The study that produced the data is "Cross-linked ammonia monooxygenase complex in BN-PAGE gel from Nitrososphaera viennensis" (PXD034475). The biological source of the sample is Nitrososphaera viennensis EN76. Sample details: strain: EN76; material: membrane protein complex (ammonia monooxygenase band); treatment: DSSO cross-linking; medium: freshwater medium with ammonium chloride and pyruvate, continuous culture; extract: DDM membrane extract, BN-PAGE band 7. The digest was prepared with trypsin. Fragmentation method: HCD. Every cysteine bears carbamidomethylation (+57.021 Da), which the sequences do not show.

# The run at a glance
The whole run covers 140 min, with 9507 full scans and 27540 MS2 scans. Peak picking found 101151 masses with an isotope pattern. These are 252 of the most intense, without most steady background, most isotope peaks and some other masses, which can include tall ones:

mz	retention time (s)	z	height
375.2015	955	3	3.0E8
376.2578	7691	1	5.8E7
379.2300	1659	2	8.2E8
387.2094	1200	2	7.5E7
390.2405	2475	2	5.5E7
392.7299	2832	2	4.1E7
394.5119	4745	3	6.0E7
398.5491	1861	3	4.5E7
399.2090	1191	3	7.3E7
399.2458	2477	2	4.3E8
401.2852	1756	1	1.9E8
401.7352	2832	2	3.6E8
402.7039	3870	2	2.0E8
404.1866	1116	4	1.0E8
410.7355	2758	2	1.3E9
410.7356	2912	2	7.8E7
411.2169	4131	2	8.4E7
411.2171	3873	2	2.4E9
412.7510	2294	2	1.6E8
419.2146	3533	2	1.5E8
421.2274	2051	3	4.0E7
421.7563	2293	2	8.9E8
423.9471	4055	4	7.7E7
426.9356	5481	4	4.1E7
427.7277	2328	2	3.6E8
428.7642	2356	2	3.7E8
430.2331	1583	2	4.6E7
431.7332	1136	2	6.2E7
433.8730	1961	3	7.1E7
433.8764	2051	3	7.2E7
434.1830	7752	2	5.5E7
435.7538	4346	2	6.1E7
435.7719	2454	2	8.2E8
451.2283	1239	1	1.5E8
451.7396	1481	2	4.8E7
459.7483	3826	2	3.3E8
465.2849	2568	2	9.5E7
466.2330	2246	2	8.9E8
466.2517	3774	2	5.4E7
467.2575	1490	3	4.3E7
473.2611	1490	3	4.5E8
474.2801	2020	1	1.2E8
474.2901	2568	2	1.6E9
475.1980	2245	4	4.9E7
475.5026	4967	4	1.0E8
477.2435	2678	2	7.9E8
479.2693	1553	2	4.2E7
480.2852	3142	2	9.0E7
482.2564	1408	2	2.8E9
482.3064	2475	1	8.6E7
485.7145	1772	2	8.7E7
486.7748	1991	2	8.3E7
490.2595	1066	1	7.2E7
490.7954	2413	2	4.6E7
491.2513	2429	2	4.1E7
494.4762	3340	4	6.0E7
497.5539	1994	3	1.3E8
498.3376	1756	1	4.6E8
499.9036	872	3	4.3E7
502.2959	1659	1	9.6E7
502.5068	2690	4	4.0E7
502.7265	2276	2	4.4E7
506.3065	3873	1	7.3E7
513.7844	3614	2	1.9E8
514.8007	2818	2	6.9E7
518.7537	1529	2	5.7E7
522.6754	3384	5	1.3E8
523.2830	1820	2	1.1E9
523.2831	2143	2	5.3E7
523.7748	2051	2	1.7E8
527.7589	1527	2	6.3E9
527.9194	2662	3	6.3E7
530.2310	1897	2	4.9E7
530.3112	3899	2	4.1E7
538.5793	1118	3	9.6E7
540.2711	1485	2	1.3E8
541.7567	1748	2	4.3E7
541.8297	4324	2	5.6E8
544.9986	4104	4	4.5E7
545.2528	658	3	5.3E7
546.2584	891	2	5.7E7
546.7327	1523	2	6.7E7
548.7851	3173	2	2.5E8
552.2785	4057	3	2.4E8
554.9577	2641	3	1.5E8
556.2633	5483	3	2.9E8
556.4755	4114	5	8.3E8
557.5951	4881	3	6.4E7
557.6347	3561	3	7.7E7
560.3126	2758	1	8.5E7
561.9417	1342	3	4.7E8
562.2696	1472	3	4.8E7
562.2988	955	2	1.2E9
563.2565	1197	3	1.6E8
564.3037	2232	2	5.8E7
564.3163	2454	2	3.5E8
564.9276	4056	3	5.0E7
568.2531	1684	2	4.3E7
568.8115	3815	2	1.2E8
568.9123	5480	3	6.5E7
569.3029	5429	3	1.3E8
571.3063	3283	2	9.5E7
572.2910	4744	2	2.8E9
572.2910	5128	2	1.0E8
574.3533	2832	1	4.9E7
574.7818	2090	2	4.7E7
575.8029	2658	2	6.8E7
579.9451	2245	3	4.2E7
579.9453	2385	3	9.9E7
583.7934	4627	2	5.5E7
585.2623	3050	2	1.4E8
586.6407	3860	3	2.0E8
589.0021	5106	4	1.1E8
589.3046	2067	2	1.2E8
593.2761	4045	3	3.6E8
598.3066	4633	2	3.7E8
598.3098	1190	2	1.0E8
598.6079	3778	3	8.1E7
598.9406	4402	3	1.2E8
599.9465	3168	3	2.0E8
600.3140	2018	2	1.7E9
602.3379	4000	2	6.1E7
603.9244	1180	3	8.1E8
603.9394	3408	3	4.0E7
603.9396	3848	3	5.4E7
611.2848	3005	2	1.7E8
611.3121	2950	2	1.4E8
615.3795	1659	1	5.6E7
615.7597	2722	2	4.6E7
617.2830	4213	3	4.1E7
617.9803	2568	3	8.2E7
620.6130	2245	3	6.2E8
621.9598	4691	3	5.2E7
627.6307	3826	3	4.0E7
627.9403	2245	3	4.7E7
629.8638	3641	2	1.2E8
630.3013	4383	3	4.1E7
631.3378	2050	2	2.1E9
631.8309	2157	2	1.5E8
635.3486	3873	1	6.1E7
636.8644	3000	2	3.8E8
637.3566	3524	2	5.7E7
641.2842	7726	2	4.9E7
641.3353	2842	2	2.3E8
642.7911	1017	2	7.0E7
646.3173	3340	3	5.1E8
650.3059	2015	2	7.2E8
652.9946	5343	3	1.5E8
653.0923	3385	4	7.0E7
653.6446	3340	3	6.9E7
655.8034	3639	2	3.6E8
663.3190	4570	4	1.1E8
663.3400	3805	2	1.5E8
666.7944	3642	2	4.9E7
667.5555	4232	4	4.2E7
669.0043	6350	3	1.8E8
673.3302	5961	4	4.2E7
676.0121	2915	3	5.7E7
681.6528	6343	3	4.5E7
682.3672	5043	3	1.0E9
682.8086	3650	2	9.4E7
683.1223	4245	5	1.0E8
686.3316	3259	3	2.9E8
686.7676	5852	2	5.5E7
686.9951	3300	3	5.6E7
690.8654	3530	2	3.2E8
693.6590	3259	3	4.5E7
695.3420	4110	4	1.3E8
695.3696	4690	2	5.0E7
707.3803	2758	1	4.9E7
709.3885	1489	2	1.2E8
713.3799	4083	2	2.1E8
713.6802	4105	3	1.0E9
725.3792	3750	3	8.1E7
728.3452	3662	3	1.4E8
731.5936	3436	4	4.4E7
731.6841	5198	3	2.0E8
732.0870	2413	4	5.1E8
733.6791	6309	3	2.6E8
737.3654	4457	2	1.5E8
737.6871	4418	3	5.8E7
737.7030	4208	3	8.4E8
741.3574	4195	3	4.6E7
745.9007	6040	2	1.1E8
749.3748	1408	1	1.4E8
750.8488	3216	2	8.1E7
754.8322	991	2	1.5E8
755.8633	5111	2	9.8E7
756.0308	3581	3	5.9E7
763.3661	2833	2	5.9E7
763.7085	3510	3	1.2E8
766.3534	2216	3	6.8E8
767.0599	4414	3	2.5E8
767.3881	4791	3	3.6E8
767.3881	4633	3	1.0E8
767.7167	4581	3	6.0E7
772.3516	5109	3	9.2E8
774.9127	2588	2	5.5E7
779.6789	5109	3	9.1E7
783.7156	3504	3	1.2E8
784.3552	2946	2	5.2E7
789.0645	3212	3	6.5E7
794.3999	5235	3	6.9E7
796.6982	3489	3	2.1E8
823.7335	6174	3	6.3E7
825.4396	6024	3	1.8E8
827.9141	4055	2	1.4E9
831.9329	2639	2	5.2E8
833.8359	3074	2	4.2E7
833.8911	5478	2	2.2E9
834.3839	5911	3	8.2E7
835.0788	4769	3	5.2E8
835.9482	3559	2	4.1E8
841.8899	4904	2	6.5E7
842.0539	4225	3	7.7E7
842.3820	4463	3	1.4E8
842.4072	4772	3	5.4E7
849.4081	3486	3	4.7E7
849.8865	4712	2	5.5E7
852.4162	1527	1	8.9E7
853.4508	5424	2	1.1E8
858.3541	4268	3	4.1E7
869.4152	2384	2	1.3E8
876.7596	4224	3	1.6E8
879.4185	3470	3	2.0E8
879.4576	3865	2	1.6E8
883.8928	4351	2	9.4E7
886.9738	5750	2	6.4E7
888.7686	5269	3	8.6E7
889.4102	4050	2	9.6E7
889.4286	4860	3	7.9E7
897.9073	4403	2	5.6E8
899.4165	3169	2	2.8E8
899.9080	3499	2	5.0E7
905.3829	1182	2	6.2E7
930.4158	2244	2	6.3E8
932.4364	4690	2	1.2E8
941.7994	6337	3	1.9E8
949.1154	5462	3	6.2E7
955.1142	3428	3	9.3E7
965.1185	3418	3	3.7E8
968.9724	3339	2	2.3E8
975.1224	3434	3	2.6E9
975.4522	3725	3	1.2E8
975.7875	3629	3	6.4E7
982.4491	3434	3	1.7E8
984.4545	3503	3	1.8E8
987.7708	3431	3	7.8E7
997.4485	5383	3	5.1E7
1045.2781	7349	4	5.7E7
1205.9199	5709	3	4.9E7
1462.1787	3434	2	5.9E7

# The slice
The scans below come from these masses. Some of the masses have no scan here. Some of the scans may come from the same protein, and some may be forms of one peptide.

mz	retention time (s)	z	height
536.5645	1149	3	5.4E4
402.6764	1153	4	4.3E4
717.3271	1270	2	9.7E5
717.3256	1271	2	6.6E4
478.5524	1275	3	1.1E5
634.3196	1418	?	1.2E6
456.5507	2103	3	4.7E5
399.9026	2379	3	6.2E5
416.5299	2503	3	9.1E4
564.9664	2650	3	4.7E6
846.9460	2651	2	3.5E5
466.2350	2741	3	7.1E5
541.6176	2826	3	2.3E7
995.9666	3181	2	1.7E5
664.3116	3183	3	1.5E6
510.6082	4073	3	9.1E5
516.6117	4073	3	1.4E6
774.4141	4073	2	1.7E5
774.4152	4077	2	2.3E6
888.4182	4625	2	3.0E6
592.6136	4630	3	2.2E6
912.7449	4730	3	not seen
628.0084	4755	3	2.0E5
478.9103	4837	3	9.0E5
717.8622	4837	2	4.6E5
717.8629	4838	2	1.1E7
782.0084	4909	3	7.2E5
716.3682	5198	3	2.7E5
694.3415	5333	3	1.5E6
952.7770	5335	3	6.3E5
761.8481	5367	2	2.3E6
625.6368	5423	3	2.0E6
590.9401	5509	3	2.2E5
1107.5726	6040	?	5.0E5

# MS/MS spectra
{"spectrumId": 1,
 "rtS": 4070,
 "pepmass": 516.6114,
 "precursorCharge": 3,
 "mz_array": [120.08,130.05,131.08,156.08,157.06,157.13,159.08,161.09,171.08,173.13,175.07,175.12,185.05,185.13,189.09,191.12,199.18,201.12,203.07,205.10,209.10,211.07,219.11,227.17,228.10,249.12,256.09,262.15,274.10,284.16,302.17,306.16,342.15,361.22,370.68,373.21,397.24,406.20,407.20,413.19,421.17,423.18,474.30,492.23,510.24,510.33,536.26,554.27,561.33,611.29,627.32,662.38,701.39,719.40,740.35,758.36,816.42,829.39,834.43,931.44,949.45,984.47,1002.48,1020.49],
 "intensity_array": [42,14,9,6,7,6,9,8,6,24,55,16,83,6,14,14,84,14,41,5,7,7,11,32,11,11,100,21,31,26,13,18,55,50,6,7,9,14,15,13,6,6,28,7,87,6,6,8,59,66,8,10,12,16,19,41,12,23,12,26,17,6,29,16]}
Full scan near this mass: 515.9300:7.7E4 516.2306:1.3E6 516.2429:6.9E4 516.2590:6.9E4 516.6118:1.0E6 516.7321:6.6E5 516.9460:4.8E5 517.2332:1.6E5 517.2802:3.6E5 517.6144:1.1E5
Putative peptide: IITSLADDGTSLVSR
Confidence: 0.99
From: Putative FeS cluster assembly protein sufD (sufD, A0A060HQN8)
Ions assigned:
175.12,y(1)
199.18,a(2)
227.17,b(2)
256.09,int DGT-H2O
262.15,y(2)
274.10,int DGT
284.16,int ITS-H2O
302.17,int ITS
361.22,y(3)
373.21,int TSLA
397.24,b(4)-H2O
474.30,y(4)
510.33,b(5)-H2O
561.33,y(5)
662.38,y(6)
701.39,y(7)-H2O
719.40,y(7)
816.42,y(8)-H2O
834.43,y(8)
931.44,y(9)-H2O
949.45,y(9)
1002.48,y(10)-H2O
1020.49,y(10)

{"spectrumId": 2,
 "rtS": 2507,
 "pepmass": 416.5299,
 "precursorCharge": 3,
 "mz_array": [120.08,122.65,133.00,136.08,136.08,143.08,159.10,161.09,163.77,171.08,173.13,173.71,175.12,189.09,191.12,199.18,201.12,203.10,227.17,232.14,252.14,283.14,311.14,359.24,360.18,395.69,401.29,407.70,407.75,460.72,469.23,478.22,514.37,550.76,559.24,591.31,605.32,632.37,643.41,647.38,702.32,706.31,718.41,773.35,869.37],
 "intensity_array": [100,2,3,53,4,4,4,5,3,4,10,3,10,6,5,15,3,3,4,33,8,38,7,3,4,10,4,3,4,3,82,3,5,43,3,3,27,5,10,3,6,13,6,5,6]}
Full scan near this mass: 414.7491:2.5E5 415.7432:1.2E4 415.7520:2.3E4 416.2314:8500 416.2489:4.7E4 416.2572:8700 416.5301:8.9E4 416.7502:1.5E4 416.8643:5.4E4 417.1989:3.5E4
Putative peptide: FYFATDRDGR
Confidence: 0.99
From: Putative FMN-binding pyridoxamine 5'-phosphate oxidase (NVIE_010110, A0A060HPW2)
Ions assigned:
120.08,F immonium
136.08,Y immonium
175.12,y(1)
232.14,y(2)
252.14,y(4)²⁺
283.14,a(2)
311.14,b(2)
360.18,y(6)²⁺
395.69,y(7)²⁺
469.23,y(8)²⁺
550.76,y(9)²⁺
702.32,y(6)-NH3
773.35,y(7)-NH3

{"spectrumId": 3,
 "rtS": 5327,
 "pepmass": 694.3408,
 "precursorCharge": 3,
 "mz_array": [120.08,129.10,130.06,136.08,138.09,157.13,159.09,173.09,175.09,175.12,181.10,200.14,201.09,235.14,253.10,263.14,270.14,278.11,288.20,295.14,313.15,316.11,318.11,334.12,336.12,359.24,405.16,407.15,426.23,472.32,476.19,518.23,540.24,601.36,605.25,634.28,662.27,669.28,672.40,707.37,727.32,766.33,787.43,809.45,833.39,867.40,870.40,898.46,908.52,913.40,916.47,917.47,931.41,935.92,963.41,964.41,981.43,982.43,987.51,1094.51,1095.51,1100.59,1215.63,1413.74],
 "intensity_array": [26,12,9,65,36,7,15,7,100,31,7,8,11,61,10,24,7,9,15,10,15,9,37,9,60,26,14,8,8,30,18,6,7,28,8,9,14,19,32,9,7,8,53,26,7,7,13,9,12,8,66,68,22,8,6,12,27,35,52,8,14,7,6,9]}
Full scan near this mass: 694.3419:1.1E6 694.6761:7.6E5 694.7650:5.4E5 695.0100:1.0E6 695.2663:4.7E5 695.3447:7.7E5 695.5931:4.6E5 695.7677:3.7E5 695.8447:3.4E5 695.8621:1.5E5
Putative peptide: YVGGYEPTNLAEDAELAIR
Confidence: 0.99
From: Glycosyl transferase family 2 (NVIE_018130, A0A060HSD4)
Ions assigned:
136.08,Y immonium
173.09,int AE-CO
175.12,y(1)
201.09,int AE
235.14,a(2)
263.14,b(2)
278.11,int GGY
288.20,y(2)
295.14,int PTN-H2O
313.15,int PTN
316.11,int AED
359.24,y(3)
407.15,int GGYE
426.23,int PTNL
472.32,y(4)
540.24,b(5)
601.36,y(5)
669.28,b(6)
672.40,y(6)
766.33,b(7)
787.43,y(7)
898.46,y(8)-H2O
916.47,y(8)
917.47,y(8)+i
963.41,b(9)-H2O
981.43,b(9)
987.51,y(9)
1094.51,b(10)
1100.59,y(10)

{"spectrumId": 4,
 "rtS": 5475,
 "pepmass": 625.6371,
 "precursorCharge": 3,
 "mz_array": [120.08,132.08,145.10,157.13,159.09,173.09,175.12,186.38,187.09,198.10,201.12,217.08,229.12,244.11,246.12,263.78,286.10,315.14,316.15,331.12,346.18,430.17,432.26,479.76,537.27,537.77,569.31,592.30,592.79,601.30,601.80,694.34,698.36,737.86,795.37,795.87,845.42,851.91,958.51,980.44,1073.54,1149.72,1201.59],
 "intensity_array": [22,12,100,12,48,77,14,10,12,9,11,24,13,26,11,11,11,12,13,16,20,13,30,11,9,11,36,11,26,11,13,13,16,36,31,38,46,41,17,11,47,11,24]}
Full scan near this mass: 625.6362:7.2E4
Putative peptide: TALDSWQDIFEHGSLR
Confidence: 0.99
From: Uncharacterized protein (NVIE_006430, A0A060HNT0)
Ions assigned:
120.08,F immonium
145.10,a(2)
159.09,W immonium
173.09,b(2)
175.12,y(1)
201.12,int SL
229.12,int LD
315.14,int WQ
316.15,int LDS
430.17,int WQD
432.26,y(4)
479.76,y(8)²⁺
537.27,y(9)²⁺
537.77,y(9)²⁺+i
569.31,y(5)
592.30,y(10)-H2O²⁺
592.79,y(10)-NH3²⁺
601.30,y(10)²⁺
601.80,y(10)²⁺+i
694.34,y(11)²⁺
698.36,y(6)
737.86,y(12)²⁺
795.37,y(13)²⁺
795.87,y(13)²⁺+i
845.42,y(7)
851.91,y(14)²⁺
958.51,y(8)
1073.54,y(9)
1201.59,y(10)

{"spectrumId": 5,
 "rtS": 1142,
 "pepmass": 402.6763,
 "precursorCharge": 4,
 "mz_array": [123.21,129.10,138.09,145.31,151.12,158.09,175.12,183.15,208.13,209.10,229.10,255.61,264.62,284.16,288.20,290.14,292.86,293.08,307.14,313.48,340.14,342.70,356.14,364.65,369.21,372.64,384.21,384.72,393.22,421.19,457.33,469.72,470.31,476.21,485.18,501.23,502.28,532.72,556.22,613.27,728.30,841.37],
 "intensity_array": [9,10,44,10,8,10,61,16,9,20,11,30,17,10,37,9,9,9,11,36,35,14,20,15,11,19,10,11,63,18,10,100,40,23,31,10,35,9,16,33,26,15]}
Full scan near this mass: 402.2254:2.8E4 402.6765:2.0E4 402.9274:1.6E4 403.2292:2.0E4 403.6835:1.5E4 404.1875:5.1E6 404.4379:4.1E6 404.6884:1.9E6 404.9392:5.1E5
Putative peptide: AHM(+15.99)EANPLDHGEDR
Confidence: 0.99
From: Putative FeS cluster assembly protein sufD (sufD, A0A060HQN8)
Ions assigned:
158.09,y(1)-NH3
175.12,y(1)
209.10,b(2)
290.14,y(2)
307.14,y(5)²⁺
313.48,y(8)³⁺
356.14,b(3)
364.65,y(6)²⁺
421.19,y(7)²⁺
469.72,y(8)²⁺
476.21,y(4)
485.18,b(4)
556.22,b(5)
613.27,y(5)
728.30,y(6)
841.37,y(7)

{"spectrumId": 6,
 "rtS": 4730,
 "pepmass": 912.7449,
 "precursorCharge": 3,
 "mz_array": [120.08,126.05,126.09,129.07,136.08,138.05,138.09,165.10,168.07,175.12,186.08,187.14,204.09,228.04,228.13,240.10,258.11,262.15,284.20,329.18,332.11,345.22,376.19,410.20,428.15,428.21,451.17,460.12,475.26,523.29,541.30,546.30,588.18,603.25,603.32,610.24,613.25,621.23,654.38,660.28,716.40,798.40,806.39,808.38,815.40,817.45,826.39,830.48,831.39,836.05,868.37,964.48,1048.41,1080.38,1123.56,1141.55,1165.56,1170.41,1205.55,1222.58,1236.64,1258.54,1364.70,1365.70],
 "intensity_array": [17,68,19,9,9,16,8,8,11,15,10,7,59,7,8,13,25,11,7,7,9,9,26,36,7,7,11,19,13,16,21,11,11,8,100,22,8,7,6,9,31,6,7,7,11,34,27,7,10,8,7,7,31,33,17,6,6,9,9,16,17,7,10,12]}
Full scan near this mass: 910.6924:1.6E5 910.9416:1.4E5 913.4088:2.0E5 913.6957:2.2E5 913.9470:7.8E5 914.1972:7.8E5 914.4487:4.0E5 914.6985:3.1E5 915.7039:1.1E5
Putative peptide: (+42.01)-MPSCPGEM(+15.99)VRISFM(+15.99)VAHEQVNSR
Confidence: 0.25
Not ruled out: (+42.01)-M(+15.99)PSCPGEMVRISFM(+15.99)VAHEQVNSR 0.15; (+42.01)-M(+15.99)PSCPGEM(+15.99)VRISFMVAHEQVNSR 0.10; none of these 0.50
Localization is not certain.
From: Putative coenzyme F420-dependent glucose-6-phosphate dehydrogenase (NVIE_013150, A0A060HJU9), if the peptide is right
Ions assigned for the first candidate:
120.08,F immonium
175.12,y(1)
262.15,y(2)
376.19,y(3)
475.26,y(4)
603.32,y(5)

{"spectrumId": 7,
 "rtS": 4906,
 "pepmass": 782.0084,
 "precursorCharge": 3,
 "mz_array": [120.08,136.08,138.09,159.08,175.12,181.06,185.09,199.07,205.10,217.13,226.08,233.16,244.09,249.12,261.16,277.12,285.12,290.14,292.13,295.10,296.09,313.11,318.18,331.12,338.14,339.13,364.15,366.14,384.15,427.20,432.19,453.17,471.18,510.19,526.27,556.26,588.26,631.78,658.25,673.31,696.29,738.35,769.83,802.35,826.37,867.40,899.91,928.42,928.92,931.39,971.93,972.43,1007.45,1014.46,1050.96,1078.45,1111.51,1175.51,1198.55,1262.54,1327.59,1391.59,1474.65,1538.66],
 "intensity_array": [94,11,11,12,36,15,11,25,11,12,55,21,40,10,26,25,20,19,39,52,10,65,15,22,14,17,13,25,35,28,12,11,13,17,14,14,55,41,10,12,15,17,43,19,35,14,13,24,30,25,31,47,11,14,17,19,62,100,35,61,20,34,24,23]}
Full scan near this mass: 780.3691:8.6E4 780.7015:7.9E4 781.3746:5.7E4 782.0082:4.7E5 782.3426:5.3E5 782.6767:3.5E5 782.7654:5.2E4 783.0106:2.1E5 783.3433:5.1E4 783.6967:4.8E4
Putative peptide: ENSASGFLFESPFEEM(+15.99)VHDR
Confidence: 0.99
From: Putative superfamily I DNA and RNA helicase (NVIE_009130, A0A060HHV4)
Ions assigned:
120.08,F immonium
159.08,int SA
175.12,y(1)
185.09,int SP
205.10,int GF
226.08,b(2)-H2O
233.16,int FL-CO
244.09,b(2)
249.12,int FE-CO
261.16,int FL
277.12,int FE
290.14,y(2)
292.13,int SGF
313.11,b(3)-H2O
318.18,int GFL
331.12,b(3)
364.15,int FES
384.15,b(4)-H2O
427.20,y(3)
471.18,b(5)-H2O
526.27,y(4)
556.26,y(9)-CH4SO²⁺
588.26,y(9)²⁺
631.78,y(10)²⁺
673.31,y(5)
696.29,y(11)²⁺
738.35,y(6)-CH4SO
769.83,y(12)²⁺
802.35,y(6)
826.37,y(13)²⁺
867.40,y(7)-CH4SO
899.91,y(14)²⁺
928.42,y(15)²⁺
928.92,y(15)²⁺+i
931.39,y(7)
971.93,y(16)²⁺
972.43,y(16)²⁺+i
1007.45,y(17)²⁺
1014.46,y(8)-CH4SO
1050.96,y(18)²⁺
1078.45,y(8)
1111.51,y(9)-CH4SO
1175.51,y(9)
1198.55,y(10)-CH4SO
1262.54,y(10)
1327.59,y(11)-CH4SO
1391.59,y(11)
1474.65,y(12)-CH4SO
1538.66,y(12)

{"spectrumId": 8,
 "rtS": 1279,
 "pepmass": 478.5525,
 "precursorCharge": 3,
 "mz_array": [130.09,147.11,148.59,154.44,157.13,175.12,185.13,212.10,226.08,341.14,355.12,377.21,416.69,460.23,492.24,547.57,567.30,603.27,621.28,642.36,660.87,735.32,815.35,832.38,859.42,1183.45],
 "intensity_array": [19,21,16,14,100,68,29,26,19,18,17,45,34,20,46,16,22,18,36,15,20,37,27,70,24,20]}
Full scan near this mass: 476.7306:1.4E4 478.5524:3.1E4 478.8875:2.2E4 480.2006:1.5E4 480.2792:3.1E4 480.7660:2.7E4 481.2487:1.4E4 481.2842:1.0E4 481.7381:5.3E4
Putative peptide: AIENSSPNEDTTR
Confidence: 0.99
From: Small ribosomal subunit protein uS7 (rps7, A0A060HG35)
Ions assigned:
157.13,a(2)
175.12,y(1)
185.13,b(2)
212.10,int PN
341.14,int PNE
377.21,y(3)
416.69,y(7)²⁺
492.24,y(4)
603.27,y(5)-H2O
621.28,y(5)
735.32,y(6)
815.35,y(7)-NH3
832.38,y(7)

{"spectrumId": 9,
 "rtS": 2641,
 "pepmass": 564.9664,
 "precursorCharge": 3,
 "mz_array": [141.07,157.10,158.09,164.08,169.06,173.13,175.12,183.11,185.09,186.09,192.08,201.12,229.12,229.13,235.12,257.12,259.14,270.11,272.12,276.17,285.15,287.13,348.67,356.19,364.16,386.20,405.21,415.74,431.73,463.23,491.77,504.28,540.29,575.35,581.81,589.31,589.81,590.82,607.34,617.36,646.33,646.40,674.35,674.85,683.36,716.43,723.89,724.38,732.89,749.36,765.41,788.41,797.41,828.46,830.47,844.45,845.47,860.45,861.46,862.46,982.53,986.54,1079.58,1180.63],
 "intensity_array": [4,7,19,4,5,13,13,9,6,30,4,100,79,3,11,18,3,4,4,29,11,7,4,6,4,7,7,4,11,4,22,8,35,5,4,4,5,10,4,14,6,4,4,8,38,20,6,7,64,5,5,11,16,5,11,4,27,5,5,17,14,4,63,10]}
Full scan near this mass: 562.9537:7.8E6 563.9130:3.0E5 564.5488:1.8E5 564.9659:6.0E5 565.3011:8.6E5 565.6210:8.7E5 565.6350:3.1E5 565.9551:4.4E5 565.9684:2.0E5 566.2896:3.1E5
Putative peptide: VEVGQTPHEVLVETR
Confidence: 0.99
From: Poly(3-hydroxyalkanoate) polymerase subunit PhaC (phaC, A0A060HGM9)
Ions assigned:
157.10,int VG
158.09,y(1)-NH3
175.12,y(1)
186.09,int GQ
201.12,a(2)
229.12,b(2)
235.12,int PH
259.14,y(2)-NH3
276.17,y(2)
285.15,int VGQ
287.13,int GQT
364.16,int PHE
386.20,int VGQT
405.21,y(3)
463.23,int PHEV
491.77,y(8)²⁺
504.28,y(4)
540.29,y(9)²⁺
581.81,y(10)-H2O²⁺
590.82,y(10)²⁺
617.36,y(5)
646.33,y(11)-NH3²⁺
674.35,y(12)-H2O²⁺
674.85,y(12)-NH3²⁺
683.36,y(12)²⁺
716.43,y(6)
723.89,y(13)-H2O²⁺
724.38,y(13)-NH3²⁺
732.89,y(13)²⁺
788.41,y(14)-H2O²⁺
797.41,y(14)²⁺
845.47,y(7)
982.53,y(8)
1079.58,y(9)
1180.63,y(10)

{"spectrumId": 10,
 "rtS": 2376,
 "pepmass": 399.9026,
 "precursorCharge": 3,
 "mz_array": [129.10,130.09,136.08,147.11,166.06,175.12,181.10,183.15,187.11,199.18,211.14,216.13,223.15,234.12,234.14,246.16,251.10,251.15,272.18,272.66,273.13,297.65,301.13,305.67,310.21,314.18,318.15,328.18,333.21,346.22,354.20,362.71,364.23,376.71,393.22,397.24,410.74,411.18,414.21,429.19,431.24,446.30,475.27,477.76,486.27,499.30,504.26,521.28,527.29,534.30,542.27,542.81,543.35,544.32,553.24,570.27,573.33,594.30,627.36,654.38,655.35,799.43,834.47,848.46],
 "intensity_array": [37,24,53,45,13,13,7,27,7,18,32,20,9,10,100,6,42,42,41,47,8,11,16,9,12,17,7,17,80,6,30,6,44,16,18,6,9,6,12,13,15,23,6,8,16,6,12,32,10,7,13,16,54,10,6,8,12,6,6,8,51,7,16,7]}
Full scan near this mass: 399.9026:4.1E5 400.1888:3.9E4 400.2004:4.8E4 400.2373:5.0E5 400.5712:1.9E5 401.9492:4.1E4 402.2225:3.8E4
Putative peptide: LLHYQPLVSK
Confidence: 0.99
From: Poly(3-hydroxyalkanoate) polymerase subunit PhaC (phaC, A0A060HGM9)
Ions assigned:
129.10,y(1)-H2O
130.09,y(1)-NH3
136.08,Y immonium
147.11,y(1)
183.15,int PL-CO
187.11,int VS
199.18,a(2)
211.14,int PL
216.13,y(2)-H2O
223.15,int LH-CO
234.14,y(2)
251.15,int LH
272.18,y(5)²⁺
273.13,int HY-CO
301.13,int HY
310.21,int PLV
328.18,b(5)²⁺
333.21,y(3)
346.22,b(3)-H2O
364.23,b(3)
376.71,b(6)²⁺
397.24,int PLVS
414.21,int LHY
429.19,int HYQ
446.30,y(4)
477.76,y(8)-NH3²⁺
486.27,y(8)²⁺
499.30,a(4)
527.29,b(4)
534.30,y(9)-NH3²⁺
542.27,int LHYQ
542.81,y(9)²⁺
543.35,y(5)
627.36,a(5)
654.38,y(6)-NH3
655.35,b(5)
834.47,y(7)
848.46,b(7)-NH3

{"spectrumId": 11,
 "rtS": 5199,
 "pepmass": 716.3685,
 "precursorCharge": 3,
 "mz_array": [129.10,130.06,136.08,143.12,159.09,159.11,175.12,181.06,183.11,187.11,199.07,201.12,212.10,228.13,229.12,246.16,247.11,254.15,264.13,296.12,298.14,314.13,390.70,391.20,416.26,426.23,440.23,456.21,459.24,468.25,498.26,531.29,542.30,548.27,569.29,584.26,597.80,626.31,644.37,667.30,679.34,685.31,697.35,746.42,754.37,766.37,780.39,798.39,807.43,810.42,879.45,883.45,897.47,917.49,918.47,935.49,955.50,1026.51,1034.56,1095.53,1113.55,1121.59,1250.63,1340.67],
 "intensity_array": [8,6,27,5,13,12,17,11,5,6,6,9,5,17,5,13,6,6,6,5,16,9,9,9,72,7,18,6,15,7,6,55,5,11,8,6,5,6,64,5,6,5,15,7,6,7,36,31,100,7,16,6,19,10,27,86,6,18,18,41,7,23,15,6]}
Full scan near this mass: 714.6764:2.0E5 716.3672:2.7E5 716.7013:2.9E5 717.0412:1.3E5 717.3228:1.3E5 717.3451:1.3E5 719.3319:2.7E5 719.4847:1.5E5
Putative peptide: LPDTAAGATVESVQYLN(+0.98)GIAR
Confidence: 0.99
From: Putative rhomboid family protein (NVIE_029200, A0A060HNY9)
Ions assigned:
136.08,Y immonium
159.11,int SV-CO
175.12,y(1)
183.11,int TV-H2O
187.11,int SV
201.12,int TV
228.13,int VQ
229.12,int VE
246.16,y(2)
296.12,int PDT-H2O
314.13,int PDT
391.20,int VQY
416.26,y(4)
456.21,int PDTAA
468.25,y(8)²⁺
498.26,b(5)
531.29,y(5)
569.29,b(6)
626.31,b(7)
644.37,y(6)
679.34,b(8)-H2O
697.35,b(8)
780.39,b(9)-H2O
798.39,b(9)
807.43,y(7)
879.45,b(10)-H2O
897.47,b(10)
918.47,y(8)-NH3
935.49,y(8)
1026.51,b(11)
1034.56,y(9)
1095.53,b(12)-H2O
1113.55,b(12)
1121.59,y(10)
1250.63,y(11)
1340.67,b(14)

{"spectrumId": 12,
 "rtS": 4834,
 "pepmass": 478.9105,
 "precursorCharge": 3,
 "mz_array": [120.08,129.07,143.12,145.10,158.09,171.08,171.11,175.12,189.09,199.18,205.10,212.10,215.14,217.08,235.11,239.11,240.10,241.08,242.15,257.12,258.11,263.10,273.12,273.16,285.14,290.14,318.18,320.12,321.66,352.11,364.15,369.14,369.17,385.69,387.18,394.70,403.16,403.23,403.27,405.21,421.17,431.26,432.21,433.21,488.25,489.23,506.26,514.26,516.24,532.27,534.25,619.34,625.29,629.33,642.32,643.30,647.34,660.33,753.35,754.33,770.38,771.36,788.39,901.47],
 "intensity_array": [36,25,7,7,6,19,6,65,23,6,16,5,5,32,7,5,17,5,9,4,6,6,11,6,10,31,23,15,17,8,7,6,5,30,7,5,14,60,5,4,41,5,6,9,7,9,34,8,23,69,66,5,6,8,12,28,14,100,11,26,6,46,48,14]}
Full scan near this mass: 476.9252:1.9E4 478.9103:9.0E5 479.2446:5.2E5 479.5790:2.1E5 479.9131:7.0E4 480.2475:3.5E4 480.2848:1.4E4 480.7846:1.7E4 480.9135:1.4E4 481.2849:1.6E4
Putative peptide: TDFGLIQQELDR
Confidence: 0.99
From: Uncharacterized protein (NVIE_022400, A0A060HSR2)
Ions assigned:
120.08,F immonium
143.12,int GL-CO
158.09,y(1)-NH3
171.11,int GL
175.12,y(1)
189.09,a(2)
205.10,int FG
217.08,b(2)
235.11,int DF-CO
240.10,int QE-H2O
242.15,int IQ
257.12,int QQ
258.11,int QE
263.10,int DF
273.12,y(2)-NH3
290.14,y(2)
318.18,int FGL
320.12,int DFG
321.66,y(5)-H2O²⁺
364.15,b(3)
385.69,y(6)-H2O²⁺
394.70,y(6)²⁺
403.16,b(4)-H2O
403.23,y(3)
421.17,b(4)
431.26,int FGLI
433.21,int DFGL
506.26,a(5)
514.26,y(4)-H2O
516.24,b(5)-H2O
532.27,y(4)
534.25,b(5)
619.34,a(6)
629.33,b(6)-H2O
642.32,y(5)-H2O
643.30,y(5)-NH3
647.34,b(6)
660.33,y(5)
770.38,y(6)-H2O
771.36,y(6)-NH3
788.39,y(6)
901.47,y(7)

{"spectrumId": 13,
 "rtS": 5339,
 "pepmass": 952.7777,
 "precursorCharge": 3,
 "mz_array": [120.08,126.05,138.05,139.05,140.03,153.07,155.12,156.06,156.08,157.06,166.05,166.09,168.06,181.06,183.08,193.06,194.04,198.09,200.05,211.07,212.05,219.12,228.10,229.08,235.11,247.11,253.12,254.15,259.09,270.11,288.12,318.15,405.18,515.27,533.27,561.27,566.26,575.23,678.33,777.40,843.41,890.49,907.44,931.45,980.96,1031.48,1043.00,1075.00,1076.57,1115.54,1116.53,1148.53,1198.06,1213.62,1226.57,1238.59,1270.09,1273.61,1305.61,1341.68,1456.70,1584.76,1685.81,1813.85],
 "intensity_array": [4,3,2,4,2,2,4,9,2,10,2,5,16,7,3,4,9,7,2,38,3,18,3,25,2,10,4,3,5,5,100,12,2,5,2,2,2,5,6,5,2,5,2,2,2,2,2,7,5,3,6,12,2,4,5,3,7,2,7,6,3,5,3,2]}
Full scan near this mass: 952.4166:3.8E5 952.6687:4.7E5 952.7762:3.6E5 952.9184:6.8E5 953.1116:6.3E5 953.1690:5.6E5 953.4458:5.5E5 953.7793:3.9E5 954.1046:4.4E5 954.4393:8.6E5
Putative peptide: M(+15.99)VASGVFSTM(+15.99)QTGADGAHWLVYGPWR
Confidence: 0.99
From: Uncharacterized protein (NVIE_011380, A0A060HFH9)
Ions assigned:
120.08,F immonium
219.12,a(2)
247.11,b(2)
254.15,b(3)-CH4SO
318.15,b(3)
405.18,b(4)
515.27,y(4)
533.27,a(6)
561.27,b(6)
678.33,y(5)
777.40,y(6)
843.41,y(15)²⁺
890.49,y(7)
907.44,y(16)²⁺
931.45,precursor-CH4SO³⁺
980.96,y(17)²⁺
1031.48,y(18)²⁺
1043.00,y(19)-CH4SO²⁺
1075.00,y(19)²⁺
1076.57,y(8)
1116.53,y(20)-CH4SO²⁺
1148.53,y(20)²⁺
1198.06,y(21)²⁺
1213.62,y(9)
1226.57,y(22)²⁺
1270.09,y(23)²⁺
1273.61,y(24)-CH4SO²⁺
1305.61,y(24)²⁺
1341.68,y(11)
1456.70,y(12)
1584.76,y(14)
1685.81,y(15)

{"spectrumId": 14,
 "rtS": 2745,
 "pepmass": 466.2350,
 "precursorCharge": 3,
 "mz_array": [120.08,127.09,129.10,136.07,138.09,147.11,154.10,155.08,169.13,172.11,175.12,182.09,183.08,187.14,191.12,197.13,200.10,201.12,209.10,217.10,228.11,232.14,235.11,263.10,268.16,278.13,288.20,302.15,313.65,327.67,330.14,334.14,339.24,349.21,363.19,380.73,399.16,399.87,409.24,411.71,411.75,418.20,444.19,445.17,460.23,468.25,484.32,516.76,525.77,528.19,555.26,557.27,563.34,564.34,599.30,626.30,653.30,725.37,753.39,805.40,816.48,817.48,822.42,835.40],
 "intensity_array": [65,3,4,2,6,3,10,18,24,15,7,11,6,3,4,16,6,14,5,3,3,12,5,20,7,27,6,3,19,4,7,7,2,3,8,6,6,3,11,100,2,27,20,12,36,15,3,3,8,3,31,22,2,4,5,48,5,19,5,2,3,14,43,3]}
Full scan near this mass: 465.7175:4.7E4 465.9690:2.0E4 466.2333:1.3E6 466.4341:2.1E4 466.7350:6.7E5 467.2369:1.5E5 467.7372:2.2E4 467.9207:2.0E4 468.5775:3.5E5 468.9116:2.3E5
Putative peptide: QAFDIPVAHGEGR
Confidence: 0.99
From: Phosphoribosylformylglycinamidine synthase subunit PurQ (purQ, A0A060HGZ6)
Ions assigned:
120.08,F immonium
169.13,int PV-CO
172.11,a(2)
175.12,y(1)
182.09,b(2)-H2O
183.08,b(2)-NH3
197.13,int PV
200.10,b(2)
209.10,int AH
232.14,y(2)
235.11,int FD-CO
263.10,int FD
268.16,int PVA
278.13,y(5)²⁺
313.65,y(6)²⁺
330.14,b(3)-NH3
334.14,int AFD
363.19,y(7)²⁺
399.87,y(11)³⁺
411.71,y(8)²⁺
418.20,y(4)
444.19,b(4)-H2O
445.17,b(4)-NH3
460.23,precursor-H2O³⁺
468.25,y(9)²⁺
516.76,y(10)-H2O²⁺
525.77,y(10)²⁺
555.26,y(5)
557.27,b(5)-H2O
599.30,y(11)²⁺
626.30,y(6)
725.37,y(7)
753.39,b(7)-H2O
805.40,y(8)-NH3
822.42,y(8)

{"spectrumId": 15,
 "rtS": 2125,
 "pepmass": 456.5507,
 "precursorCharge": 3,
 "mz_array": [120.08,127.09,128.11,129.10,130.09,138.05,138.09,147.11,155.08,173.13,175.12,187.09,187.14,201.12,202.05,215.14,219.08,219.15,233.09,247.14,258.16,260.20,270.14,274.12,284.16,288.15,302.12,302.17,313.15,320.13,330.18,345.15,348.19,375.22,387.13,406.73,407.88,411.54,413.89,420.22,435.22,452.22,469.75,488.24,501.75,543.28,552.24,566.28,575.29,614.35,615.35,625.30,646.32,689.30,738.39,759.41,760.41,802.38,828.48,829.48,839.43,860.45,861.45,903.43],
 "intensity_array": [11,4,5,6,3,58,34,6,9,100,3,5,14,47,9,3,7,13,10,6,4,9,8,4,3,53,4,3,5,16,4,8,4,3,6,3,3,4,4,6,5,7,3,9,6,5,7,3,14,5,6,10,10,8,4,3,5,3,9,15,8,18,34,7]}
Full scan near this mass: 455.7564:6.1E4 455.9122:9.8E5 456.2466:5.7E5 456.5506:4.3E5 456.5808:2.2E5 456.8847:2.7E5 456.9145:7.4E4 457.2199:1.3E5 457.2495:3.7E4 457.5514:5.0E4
Putative peptide: AM(+15.99)FVTLHTEM(+15.99)R
Confidence: 0.90
From: Sulfate adenylyltransferase (sat, A0A060HJQ1)
Ions assigned:
120.08,F immonium
155.08,b(2)-CH4SO
175.12,y(1)
219.08,b(2)
258.16,y(2)-CH4SO
313.15,y(5)-CH4SO²⁺
345.15,y(5)²⁺
420.22,y(7)-CH4SO²⁺
435.22,precursor-CH4SO³⁺
452.22,y(7)²⁺
469.75,y(8)-CH4SO²⁺
488.24,y(4)-CH4SO
501.75,y(8)²⁺
543.28,y(9)-CH4SO²⁺
552.24,y(4)
566.28,y(9)-H2O²⁺
575.29,y(9)²⁺
615.35,b(6)-CH4SO
625.30,y(5)-CH4SO
689.30,y(5)
738.39,y(6)-CH4SO
802.38,y(6)
839.43,y(7)-CH4SO
903.43,y(7)

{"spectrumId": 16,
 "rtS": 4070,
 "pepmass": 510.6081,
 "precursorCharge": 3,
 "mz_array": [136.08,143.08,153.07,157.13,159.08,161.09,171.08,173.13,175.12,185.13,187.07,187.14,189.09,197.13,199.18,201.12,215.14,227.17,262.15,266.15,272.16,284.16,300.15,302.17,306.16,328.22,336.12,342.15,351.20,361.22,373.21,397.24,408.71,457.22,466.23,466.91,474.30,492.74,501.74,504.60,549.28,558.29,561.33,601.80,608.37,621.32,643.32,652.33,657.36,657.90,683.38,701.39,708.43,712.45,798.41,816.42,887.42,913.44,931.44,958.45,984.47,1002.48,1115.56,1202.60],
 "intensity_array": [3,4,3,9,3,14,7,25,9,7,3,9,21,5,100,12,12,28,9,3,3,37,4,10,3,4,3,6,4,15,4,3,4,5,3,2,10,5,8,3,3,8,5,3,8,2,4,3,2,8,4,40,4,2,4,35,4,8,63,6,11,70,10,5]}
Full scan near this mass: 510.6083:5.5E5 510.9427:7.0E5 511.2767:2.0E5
Relative to scan 1, the neutral mass is about 18.01 Da lighter. Recurring here: scan 1's b(2), y(1), y(2), y(3), y(4) and y(5). Moved by the same mass: scan 1's y(7) to 701.39, y(8) to 816.42, y(9) to 931.44, y(10) to 1002.48.
Putative peptide: IITSLADDGT(-18.01)SLVSR
Confidence: 0.85
Not ruled out: none of these 0.15
From: Putative FeS cluster assembly protein sufD (sufD, A0A060HQN8)
Ions assigned:
143.08,int T(-18.01)S-CO
153.07,int T(-18.01)S-H2O
157.13,int LA-CO
159.08,int AD-CO
161.09,int TS-CO
171.08,int T(-18.01)S
173.13,int SL-CO
175.12,y(1)
185.13,int LA
187.07,int AD
187.14,int IT-CO
189.09,int TS
197.13,int IT-H2O
199.18,a(2)
201.12,int SL
215.14,int IT
227.17,b(2)
262.15,y(2)
266.15,int T(-18.01)SL-H2O
272.16,int SLA
284.16,int T(-18.01)SL
300.15,int LAD
302.17,int ITS
328.22,b(3)
351.20,y(7)²⁺
361.22,y(3)
373.21,int TSLA
397.24,b(4)-H2O
408.71,y(8)²⁺
457.22,y(9)-H2O²⁺
466.23,y(9)²⁺
474.30,y(4)
492.74,y(10)-H2O²⁺
501.74,y(10)²⁺
504.60,precursor-H2O³⁺
549.28,y(11)-H2O²⁺
558.29,y(11)²⁺
561.33,y(5)
601.80,y(12)²⁺
643.32,y(13)-H2O²⁺
652.33,y(13)²⁺
683.38,y(7)-H2O
701.39,y(7)
798.41,y(8)-H2O
816.42,y(8)
913.44,y(9)-H2O
931.44,y(9)
984.47,y(10)-H2O
1002.48,y(10)
1115.56,y(11)
1202.60,y(12)

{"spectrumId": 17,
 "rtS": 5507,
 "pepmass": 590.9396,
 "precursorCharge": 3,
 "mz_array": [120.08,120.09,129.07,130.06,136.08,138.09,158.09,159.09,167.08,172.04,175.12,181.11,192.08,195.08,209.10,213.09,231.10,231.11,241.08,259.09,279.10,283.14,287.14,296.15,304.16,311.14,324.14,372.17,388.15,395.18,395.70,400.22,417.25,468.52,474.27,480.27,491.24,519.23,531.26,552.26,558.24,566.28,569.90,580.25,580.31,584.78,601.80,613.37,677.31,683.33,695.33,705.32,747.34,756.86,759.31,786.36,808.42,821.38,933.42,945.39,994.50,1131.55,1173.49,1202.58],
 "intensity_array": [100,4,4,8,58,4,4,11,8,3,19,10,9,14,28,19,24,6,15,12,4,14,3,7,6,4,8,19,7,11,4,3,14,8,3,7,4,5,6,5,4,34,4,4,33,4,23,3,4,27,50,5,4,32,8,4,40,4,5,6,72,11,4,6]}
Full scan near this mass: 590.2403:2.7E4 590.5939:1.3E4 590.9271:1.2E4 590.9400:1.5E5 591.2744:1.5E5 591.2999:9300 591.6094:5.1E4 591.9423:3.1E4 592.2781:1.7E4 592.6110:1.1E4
Putative peptide: EEFYAHWIDYIER
Confidence: 0.99
From: Putative superfamily I DNA and RNA helicase (NVIE_009130, A0A060HHV4)
Ions assigned:
120.08,F immonium
136.08,Y immonium
158.09,y(1)-NH3
159.09,W immonium
175.12,y(1)
181.11,int AH-CO
209.10,int AH
231.10,a(2)
241.08,b(2)-H2O
259.09,b(2)
279.10,int DY
283.14,int FY-CO
287.14,y(2)-NH3
296.15,int HW-CO
304.16,y(2)
311.14,int FY
324.14,int HW
372.17,int YAH
388.15,b(3)-H2O
395.18,int AHW
400.22,y(3)-NH3
417.25,y(3)
519.23,int FYAH
552.26,int HWID
558.24,int YAHW
566.28,y(8)²⁺
580.31,y(4)
601.80,y(9)²⁺
683.33,y(10)²⁺
695.33,y(5)
756.86,y(11)²⁺
759.31,b(6)-H2O
808.42,y(6)
821.38,y(12)²⁺
945.39,b(7)-H2O
994.50,y(7)
1131.55,y(8)
1173.49,b(9)-H2O
1202.58,y(9)

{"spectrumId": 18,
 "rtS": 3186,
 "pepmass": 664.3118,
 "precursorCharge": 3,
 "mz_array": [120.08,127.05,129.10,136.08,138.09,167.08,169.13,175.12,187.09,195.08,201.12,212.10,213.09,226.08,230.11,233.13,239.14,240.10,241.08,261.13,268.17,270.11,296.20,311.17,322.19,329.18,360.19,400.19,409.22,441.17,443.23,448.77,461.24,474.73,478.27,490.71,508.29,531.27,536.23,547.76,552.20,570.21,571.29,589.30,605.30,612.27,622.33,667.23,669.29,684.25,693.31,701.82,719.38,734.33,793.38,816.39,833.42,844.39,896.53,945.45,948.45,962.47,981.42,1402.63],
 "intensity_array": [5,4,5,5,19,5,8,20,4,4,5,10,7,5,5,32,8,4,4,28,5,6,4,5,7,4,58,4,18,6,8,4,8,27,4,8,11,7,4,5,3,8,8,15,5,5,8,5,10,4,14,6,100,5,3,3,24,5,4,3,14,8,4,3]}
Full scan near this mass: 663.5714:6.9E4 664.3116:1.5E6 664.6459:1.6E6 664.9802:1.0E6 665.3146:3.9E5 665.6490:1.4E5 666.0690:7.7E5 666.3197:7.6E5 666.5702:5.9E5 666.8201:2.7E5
Putative peptide: M(+15.99)IVTQPDGGNENPNVSFR
Confidence: 0.99
From: Uncharacterized protein (NVIE_011380, A0A060HFH9)
Ions assigned:
120.08,F immonium
175.12,y(1)
201.12,int VT
212.10,int NP
213.09,int PD
230.11,int TQ
233.13,a(2)
261.13,b(2)
270.11,int PDG
296.20,b(3)-CH4SO
311.17,int PNV
322.19,y(2)
329.18,int VTQ
360.19,b(3)
409.22,y(3)
441.17,int PDGGN
443.23,b(4)-H2O
461.24,b(4)
508.29,y(4)
570.21,int PDGGNE
571.29,b(5)-H2O
589.30,b(5)
605.30,y(5)-NH3
622.33,y(5)
693.31,y(13)-NH3²⁺
701.82,y(13)²⁺
719.38,y(6)
816.39,y(7)-NH3
833.42,y(7)
945.45,y(8)-NH3
962.47,y(8)
1402.63,y(13)

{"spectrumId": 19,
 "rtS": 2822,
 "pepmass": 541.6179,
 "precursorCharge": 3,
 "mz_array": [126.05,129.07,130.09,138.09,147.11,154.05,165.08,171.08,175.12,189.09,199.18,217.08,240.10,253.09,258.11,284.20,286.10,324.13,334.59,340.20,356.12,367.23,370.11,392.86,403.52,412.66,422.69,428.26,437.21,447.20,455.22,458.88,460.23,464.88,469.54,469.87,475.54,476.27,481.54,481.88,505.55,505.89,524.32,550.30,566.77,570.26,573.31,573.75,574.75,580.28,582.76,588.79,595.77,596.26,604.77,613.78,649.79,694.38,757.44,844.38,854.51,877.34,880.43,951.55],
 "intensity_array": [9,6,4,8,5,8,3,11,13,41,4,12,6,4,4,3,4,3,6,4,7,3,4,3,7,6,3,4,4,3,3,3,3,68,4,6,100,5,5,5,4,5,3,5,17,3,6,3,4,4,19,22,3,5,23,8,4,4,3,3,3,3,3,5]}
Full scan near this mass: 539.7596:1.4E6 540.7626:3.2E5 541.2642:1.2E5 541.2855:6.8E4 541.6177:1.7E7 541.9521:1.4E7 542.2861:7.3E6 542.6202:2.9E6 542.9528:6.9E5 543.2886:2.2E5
Putative peptide: no peptide assigned

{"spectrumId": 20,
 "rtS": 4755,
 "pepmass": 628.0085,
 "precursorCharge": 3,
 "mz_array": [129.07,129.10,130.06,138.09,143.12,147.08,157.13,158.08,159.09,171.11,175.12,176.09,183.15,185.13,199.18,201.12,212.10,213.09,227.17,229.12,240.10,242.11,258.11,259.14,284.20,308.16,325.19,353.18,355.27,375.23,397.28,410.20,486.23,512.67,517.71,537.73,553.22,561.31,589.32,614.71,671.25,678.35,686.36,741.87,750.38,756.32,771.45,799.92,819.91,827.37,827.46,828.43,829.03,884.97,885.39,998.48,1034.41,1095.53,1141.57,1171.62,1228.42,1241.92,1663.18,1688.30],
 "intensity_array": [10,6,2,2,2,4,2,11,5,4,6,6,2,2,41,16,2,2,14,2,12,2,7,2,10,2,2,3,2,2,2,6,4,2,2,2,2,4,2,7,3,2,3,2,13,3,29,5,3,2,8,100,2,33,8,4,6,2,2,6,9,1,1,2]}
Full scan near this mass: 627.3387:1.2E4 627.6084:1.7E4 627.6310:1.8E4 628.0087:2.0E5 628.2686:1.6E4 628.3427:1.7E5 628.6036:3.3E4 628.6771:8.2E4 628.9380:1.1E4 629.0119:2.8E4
Putative peptide: ILGVQDVRDDPLWVTR
Confidence: 0.99
From: Putative superfamily I DNA and RNA helicase (NVIE_009130, A0A060HHV4)
Ions assigned:
143.12,int LG-CO
159.09,W immonium
171.11,int LG
175.12,y(1)
199.18,a(2)
201.12,int VT
213.09,int DP
227.17,b(2)
259.14,y(2)-NH3
284.20,b(3)
375.23,y(3)
486.23,int DVRD
561.31,y(4)
686.36,y(11)²⁺
741.87,y(12)-NH3²⁺
750.38,y(12)²⁺
771.45,y(6)
799.92,y(13)²⁺
819.91,y(14)-NH3²⁺
828.43,y(14)²⁺
884.97,y(15)²⁺

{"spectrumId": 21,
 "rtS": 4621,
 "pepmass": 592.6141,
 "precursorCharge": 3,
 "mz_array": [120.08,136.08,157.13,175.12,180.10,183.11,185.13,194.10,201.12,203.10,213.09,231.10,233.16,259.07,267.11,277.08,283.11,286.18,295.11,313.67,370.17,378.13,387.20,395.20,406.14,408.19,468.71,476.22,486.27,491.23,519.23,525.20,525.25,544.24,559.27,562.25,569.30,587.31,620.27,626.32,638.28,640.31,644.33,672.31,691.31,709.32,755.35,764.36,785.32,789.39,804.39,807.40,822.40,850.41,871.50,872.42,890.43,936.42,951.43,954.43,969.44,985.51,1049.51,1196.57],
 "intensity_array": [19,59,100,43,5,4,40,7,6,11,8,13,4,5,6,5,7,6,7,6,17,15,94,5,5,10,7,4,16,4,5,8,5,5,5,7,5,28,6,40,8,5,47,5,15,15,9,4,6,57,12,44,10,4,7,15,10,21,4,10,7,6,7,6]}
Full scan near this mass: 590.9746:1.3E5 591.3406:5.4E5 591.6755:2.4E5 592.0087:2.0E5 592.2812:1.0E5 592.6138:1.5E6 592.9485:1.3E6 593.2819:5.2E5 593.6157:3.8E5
Putative peptide: ALTEM(+15.99)FLM(+15.99)YGTVPDR
Confidence: 0.99
From: Putative rhomboid family protein (NVIE_029200, A0A060HNY9)
Ions assigned:
120.08,F immonium
136.08,Y immonium
157.13,a(2)
175.12,y(1)
183.11,int TV-H2O
185.13,b(2)
194.10,y(3)²⁺
201.12,int TV
203.10,int TE-CO
213.09,int PD
231.10,int TE
259.07,int EM(+15.99)-H2O
267.11,int M(+15.99)F-CO
277.08,int EM(+15.99)
286.18,b(3)
295.11,int M(+15.99)F
313.67,y(6)-H2O²⁺
370.17,y(3)-NH3
378.13,int TEM(+15.99)
387.20,y(3)
395.20,y(7)-H2O²⁺
408.19,int M(+15.99)FL
468.71,y(8)-H2O²⁺
486.27,y(4)
525.20,int TEM(+15.99)F
544.24,b(5)-H2O
562.25,b(5)
569.30,y(5)-H2O
587.31,y(5)
626.32,y(6)-H2O
644.33,y(6)
672.31,y(11)-H2O²⁺
691.31,b(6)-H2O
709.32,b(6)
789.39,y(7)-H2O
804.39,b(7)-H2O
807.40,y(7)
822.40,b(7)
890.43,y(8)-CH4SO
936.42,y(8)-H2O
951.43,b(8)-H2O
954.43,y(8)
969.44,b(8)
1049.51,y(9)-H2O
1196.57,y(10)-H2O

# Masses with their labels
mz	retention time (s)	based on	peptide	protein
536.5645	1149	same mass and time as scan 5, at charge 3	AHM(+15.99)EANPLDHGEDR	sufD
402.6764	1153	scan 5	AHM(+15.99)EANPLDHGEDR	sufD
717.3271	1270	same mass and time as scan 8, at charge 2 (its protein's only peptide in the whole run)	AIENSSPNEDTTR	rps7 (rests on one peptide)
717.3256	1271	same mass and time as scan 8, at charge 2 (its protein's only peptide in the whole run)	AIENSSPNEDTTR	rps7 (rests on one peptide)
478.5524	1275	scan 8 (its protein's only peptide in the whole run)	AIENSSPNEDTTR	rps7 (rests on one peptide)
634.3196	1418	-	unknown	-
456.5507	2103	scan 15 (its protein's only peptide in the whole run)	AM(+15.99)FVTLHTEM(+15.99)R	sat (rests on one peptide)
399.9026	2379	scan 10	LLHYQPLVSK	phaC
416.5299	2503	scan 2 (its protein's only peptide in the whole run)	FYFATDRDGR	Putative FMN-binding pyridoxamine 5'-phosphate oxidase (A0A060HPW2) (rests on one peptide)
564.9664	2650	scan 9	VEVGQTPHEVLVETR	phaC
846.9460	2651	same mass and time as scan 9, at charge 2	VEVGQTPHEVLVETR	phaC
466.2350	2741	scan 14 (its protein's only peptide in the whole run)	QAFDIPVAHGEGR	purQ (rests on one peptide)
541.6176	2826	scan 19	unknown	-
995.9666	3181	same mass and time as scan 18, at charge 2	M(+15.99)IVTQPDGGNENPNVSFR	Uncharacterized protein (A0A060HFH9)
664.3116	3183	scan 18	M(+15.99)IVTQPDGGNENPNVSFR	Uncharacterized protein (A0A060HFH9)
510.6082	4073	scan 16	IITSLADDGT(-18.01)SLVSR	sufD
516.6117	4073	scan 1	IITSLADDGTSLVSR	sufD
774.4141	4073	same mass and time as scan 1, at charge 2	IITSLADDGTSLVSR	sufD
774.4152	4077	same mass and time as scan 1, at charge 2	IITSLADDGTSLVSR	sufD
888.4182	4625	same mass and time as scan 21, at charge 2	ALTEM(+15.99)FLM(+15.99)YGTVPDR	Putative rhomboid family protein (A0A060HNY9)
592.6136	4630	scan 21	ALTEM(+15.99)FLM(+15.99)YGTVPDR	Putative rhomboid family protein (A0A060HNY9)
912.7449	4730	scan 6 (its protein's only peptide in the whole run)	(+42.01)-MPSCPGEM(+15.99)VRISFM(+15.99)VAHEQVNSR (only a guess)	Putative coenzyme F420-dependent glucose-6-phosphate dehydrogenase (A0A060HJU9), if the peptide is right (rests on one peptide)
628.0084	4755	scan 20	ILGVQDVRDDPLWVTR	Putative superfamily I DNA and RNA helicase (A0A060HHV4)
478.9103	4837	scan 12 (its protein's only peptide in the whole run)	TDFGLIQQELDR	Uncharacterized protein (A0A060HSR2) (rests on one peptide)
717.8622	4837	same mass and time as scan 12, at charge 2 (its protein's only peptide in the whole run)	TDFGLIQQELDR	Uncharacterized protein (A0A060HSR2) (rests on one peptide)
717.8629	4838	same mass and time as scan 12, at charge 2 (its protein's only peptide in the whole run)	TDFGLIQQELDR	Uncharacterized protein (A0A060HSR2) (rests on one peptide)
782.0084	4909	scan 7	ENSASGFLFESPFEEM(+15.99)VHDR	Putative superfamily I DNA and RNA helicase (A0A060HHV4)
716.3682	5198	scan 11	LPDTAAGATVESVQYLN(+0.98)GIAR	Putative rhomboid family protein (A0A060HNY9)
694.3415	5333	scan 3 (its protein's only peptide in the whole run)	YVGGYEPTNLAEDAELAIR	Glycosyl transferase family 2 (A0A060HSD4) (rests on one peptide)
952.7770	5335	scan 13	M(+15.99)VASGVFSTM(+15.99)QTGADGAHWLVYGPWR	Uncharacterized protein (A0A060HFH9)
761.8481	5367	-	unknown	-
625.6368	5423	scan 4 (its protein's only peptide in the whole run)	TALDSWQDIFEHGSLR	Uncharacterized protein (A0A060HNT0) (rests on one peptide)
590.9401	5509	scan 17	EEFYAHWIDYIER	Putative superfamily I DNA and RNA helicase (A0A060HHV4)
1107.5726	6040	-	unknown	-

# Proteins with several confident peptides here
- Scans 1, 5 and 16: 2 peptides of Putative FeS cluster assembly protein sufD (sufD, A0A060HQN8). These scans cover residues 129-142 and 171-185 of its 473 residues.
- Scans 7, 17 and 20: 3 peptides of Putative superfamily I DNA and RNA helicase (NVIE_009130, A0A060HHV4). These scans cover residues 670-685, 781-793 and 1225-1244 of its 1348 residues.
- Scans 9 and 10: 2 peptides of Poly(3-hydroxyalkanoate) polymerase subunit PhaC (phaC, A0A060HGM9). These scans cover residues 61-75 and 79-88 of its 381 residues.
- Scans 11 and 21: 2 peptides of Putative rhomboid family protein (NVIE_029200, A0A060HNY9). These scans cover residues 44-58 and 310-330 of its 338 residues.
- Scans 13 and 18: 2 peptides of Uncharacterized protein (NVIE_011380, A0A060HFH9). These scans cover residues 58-101 of its 192 residues.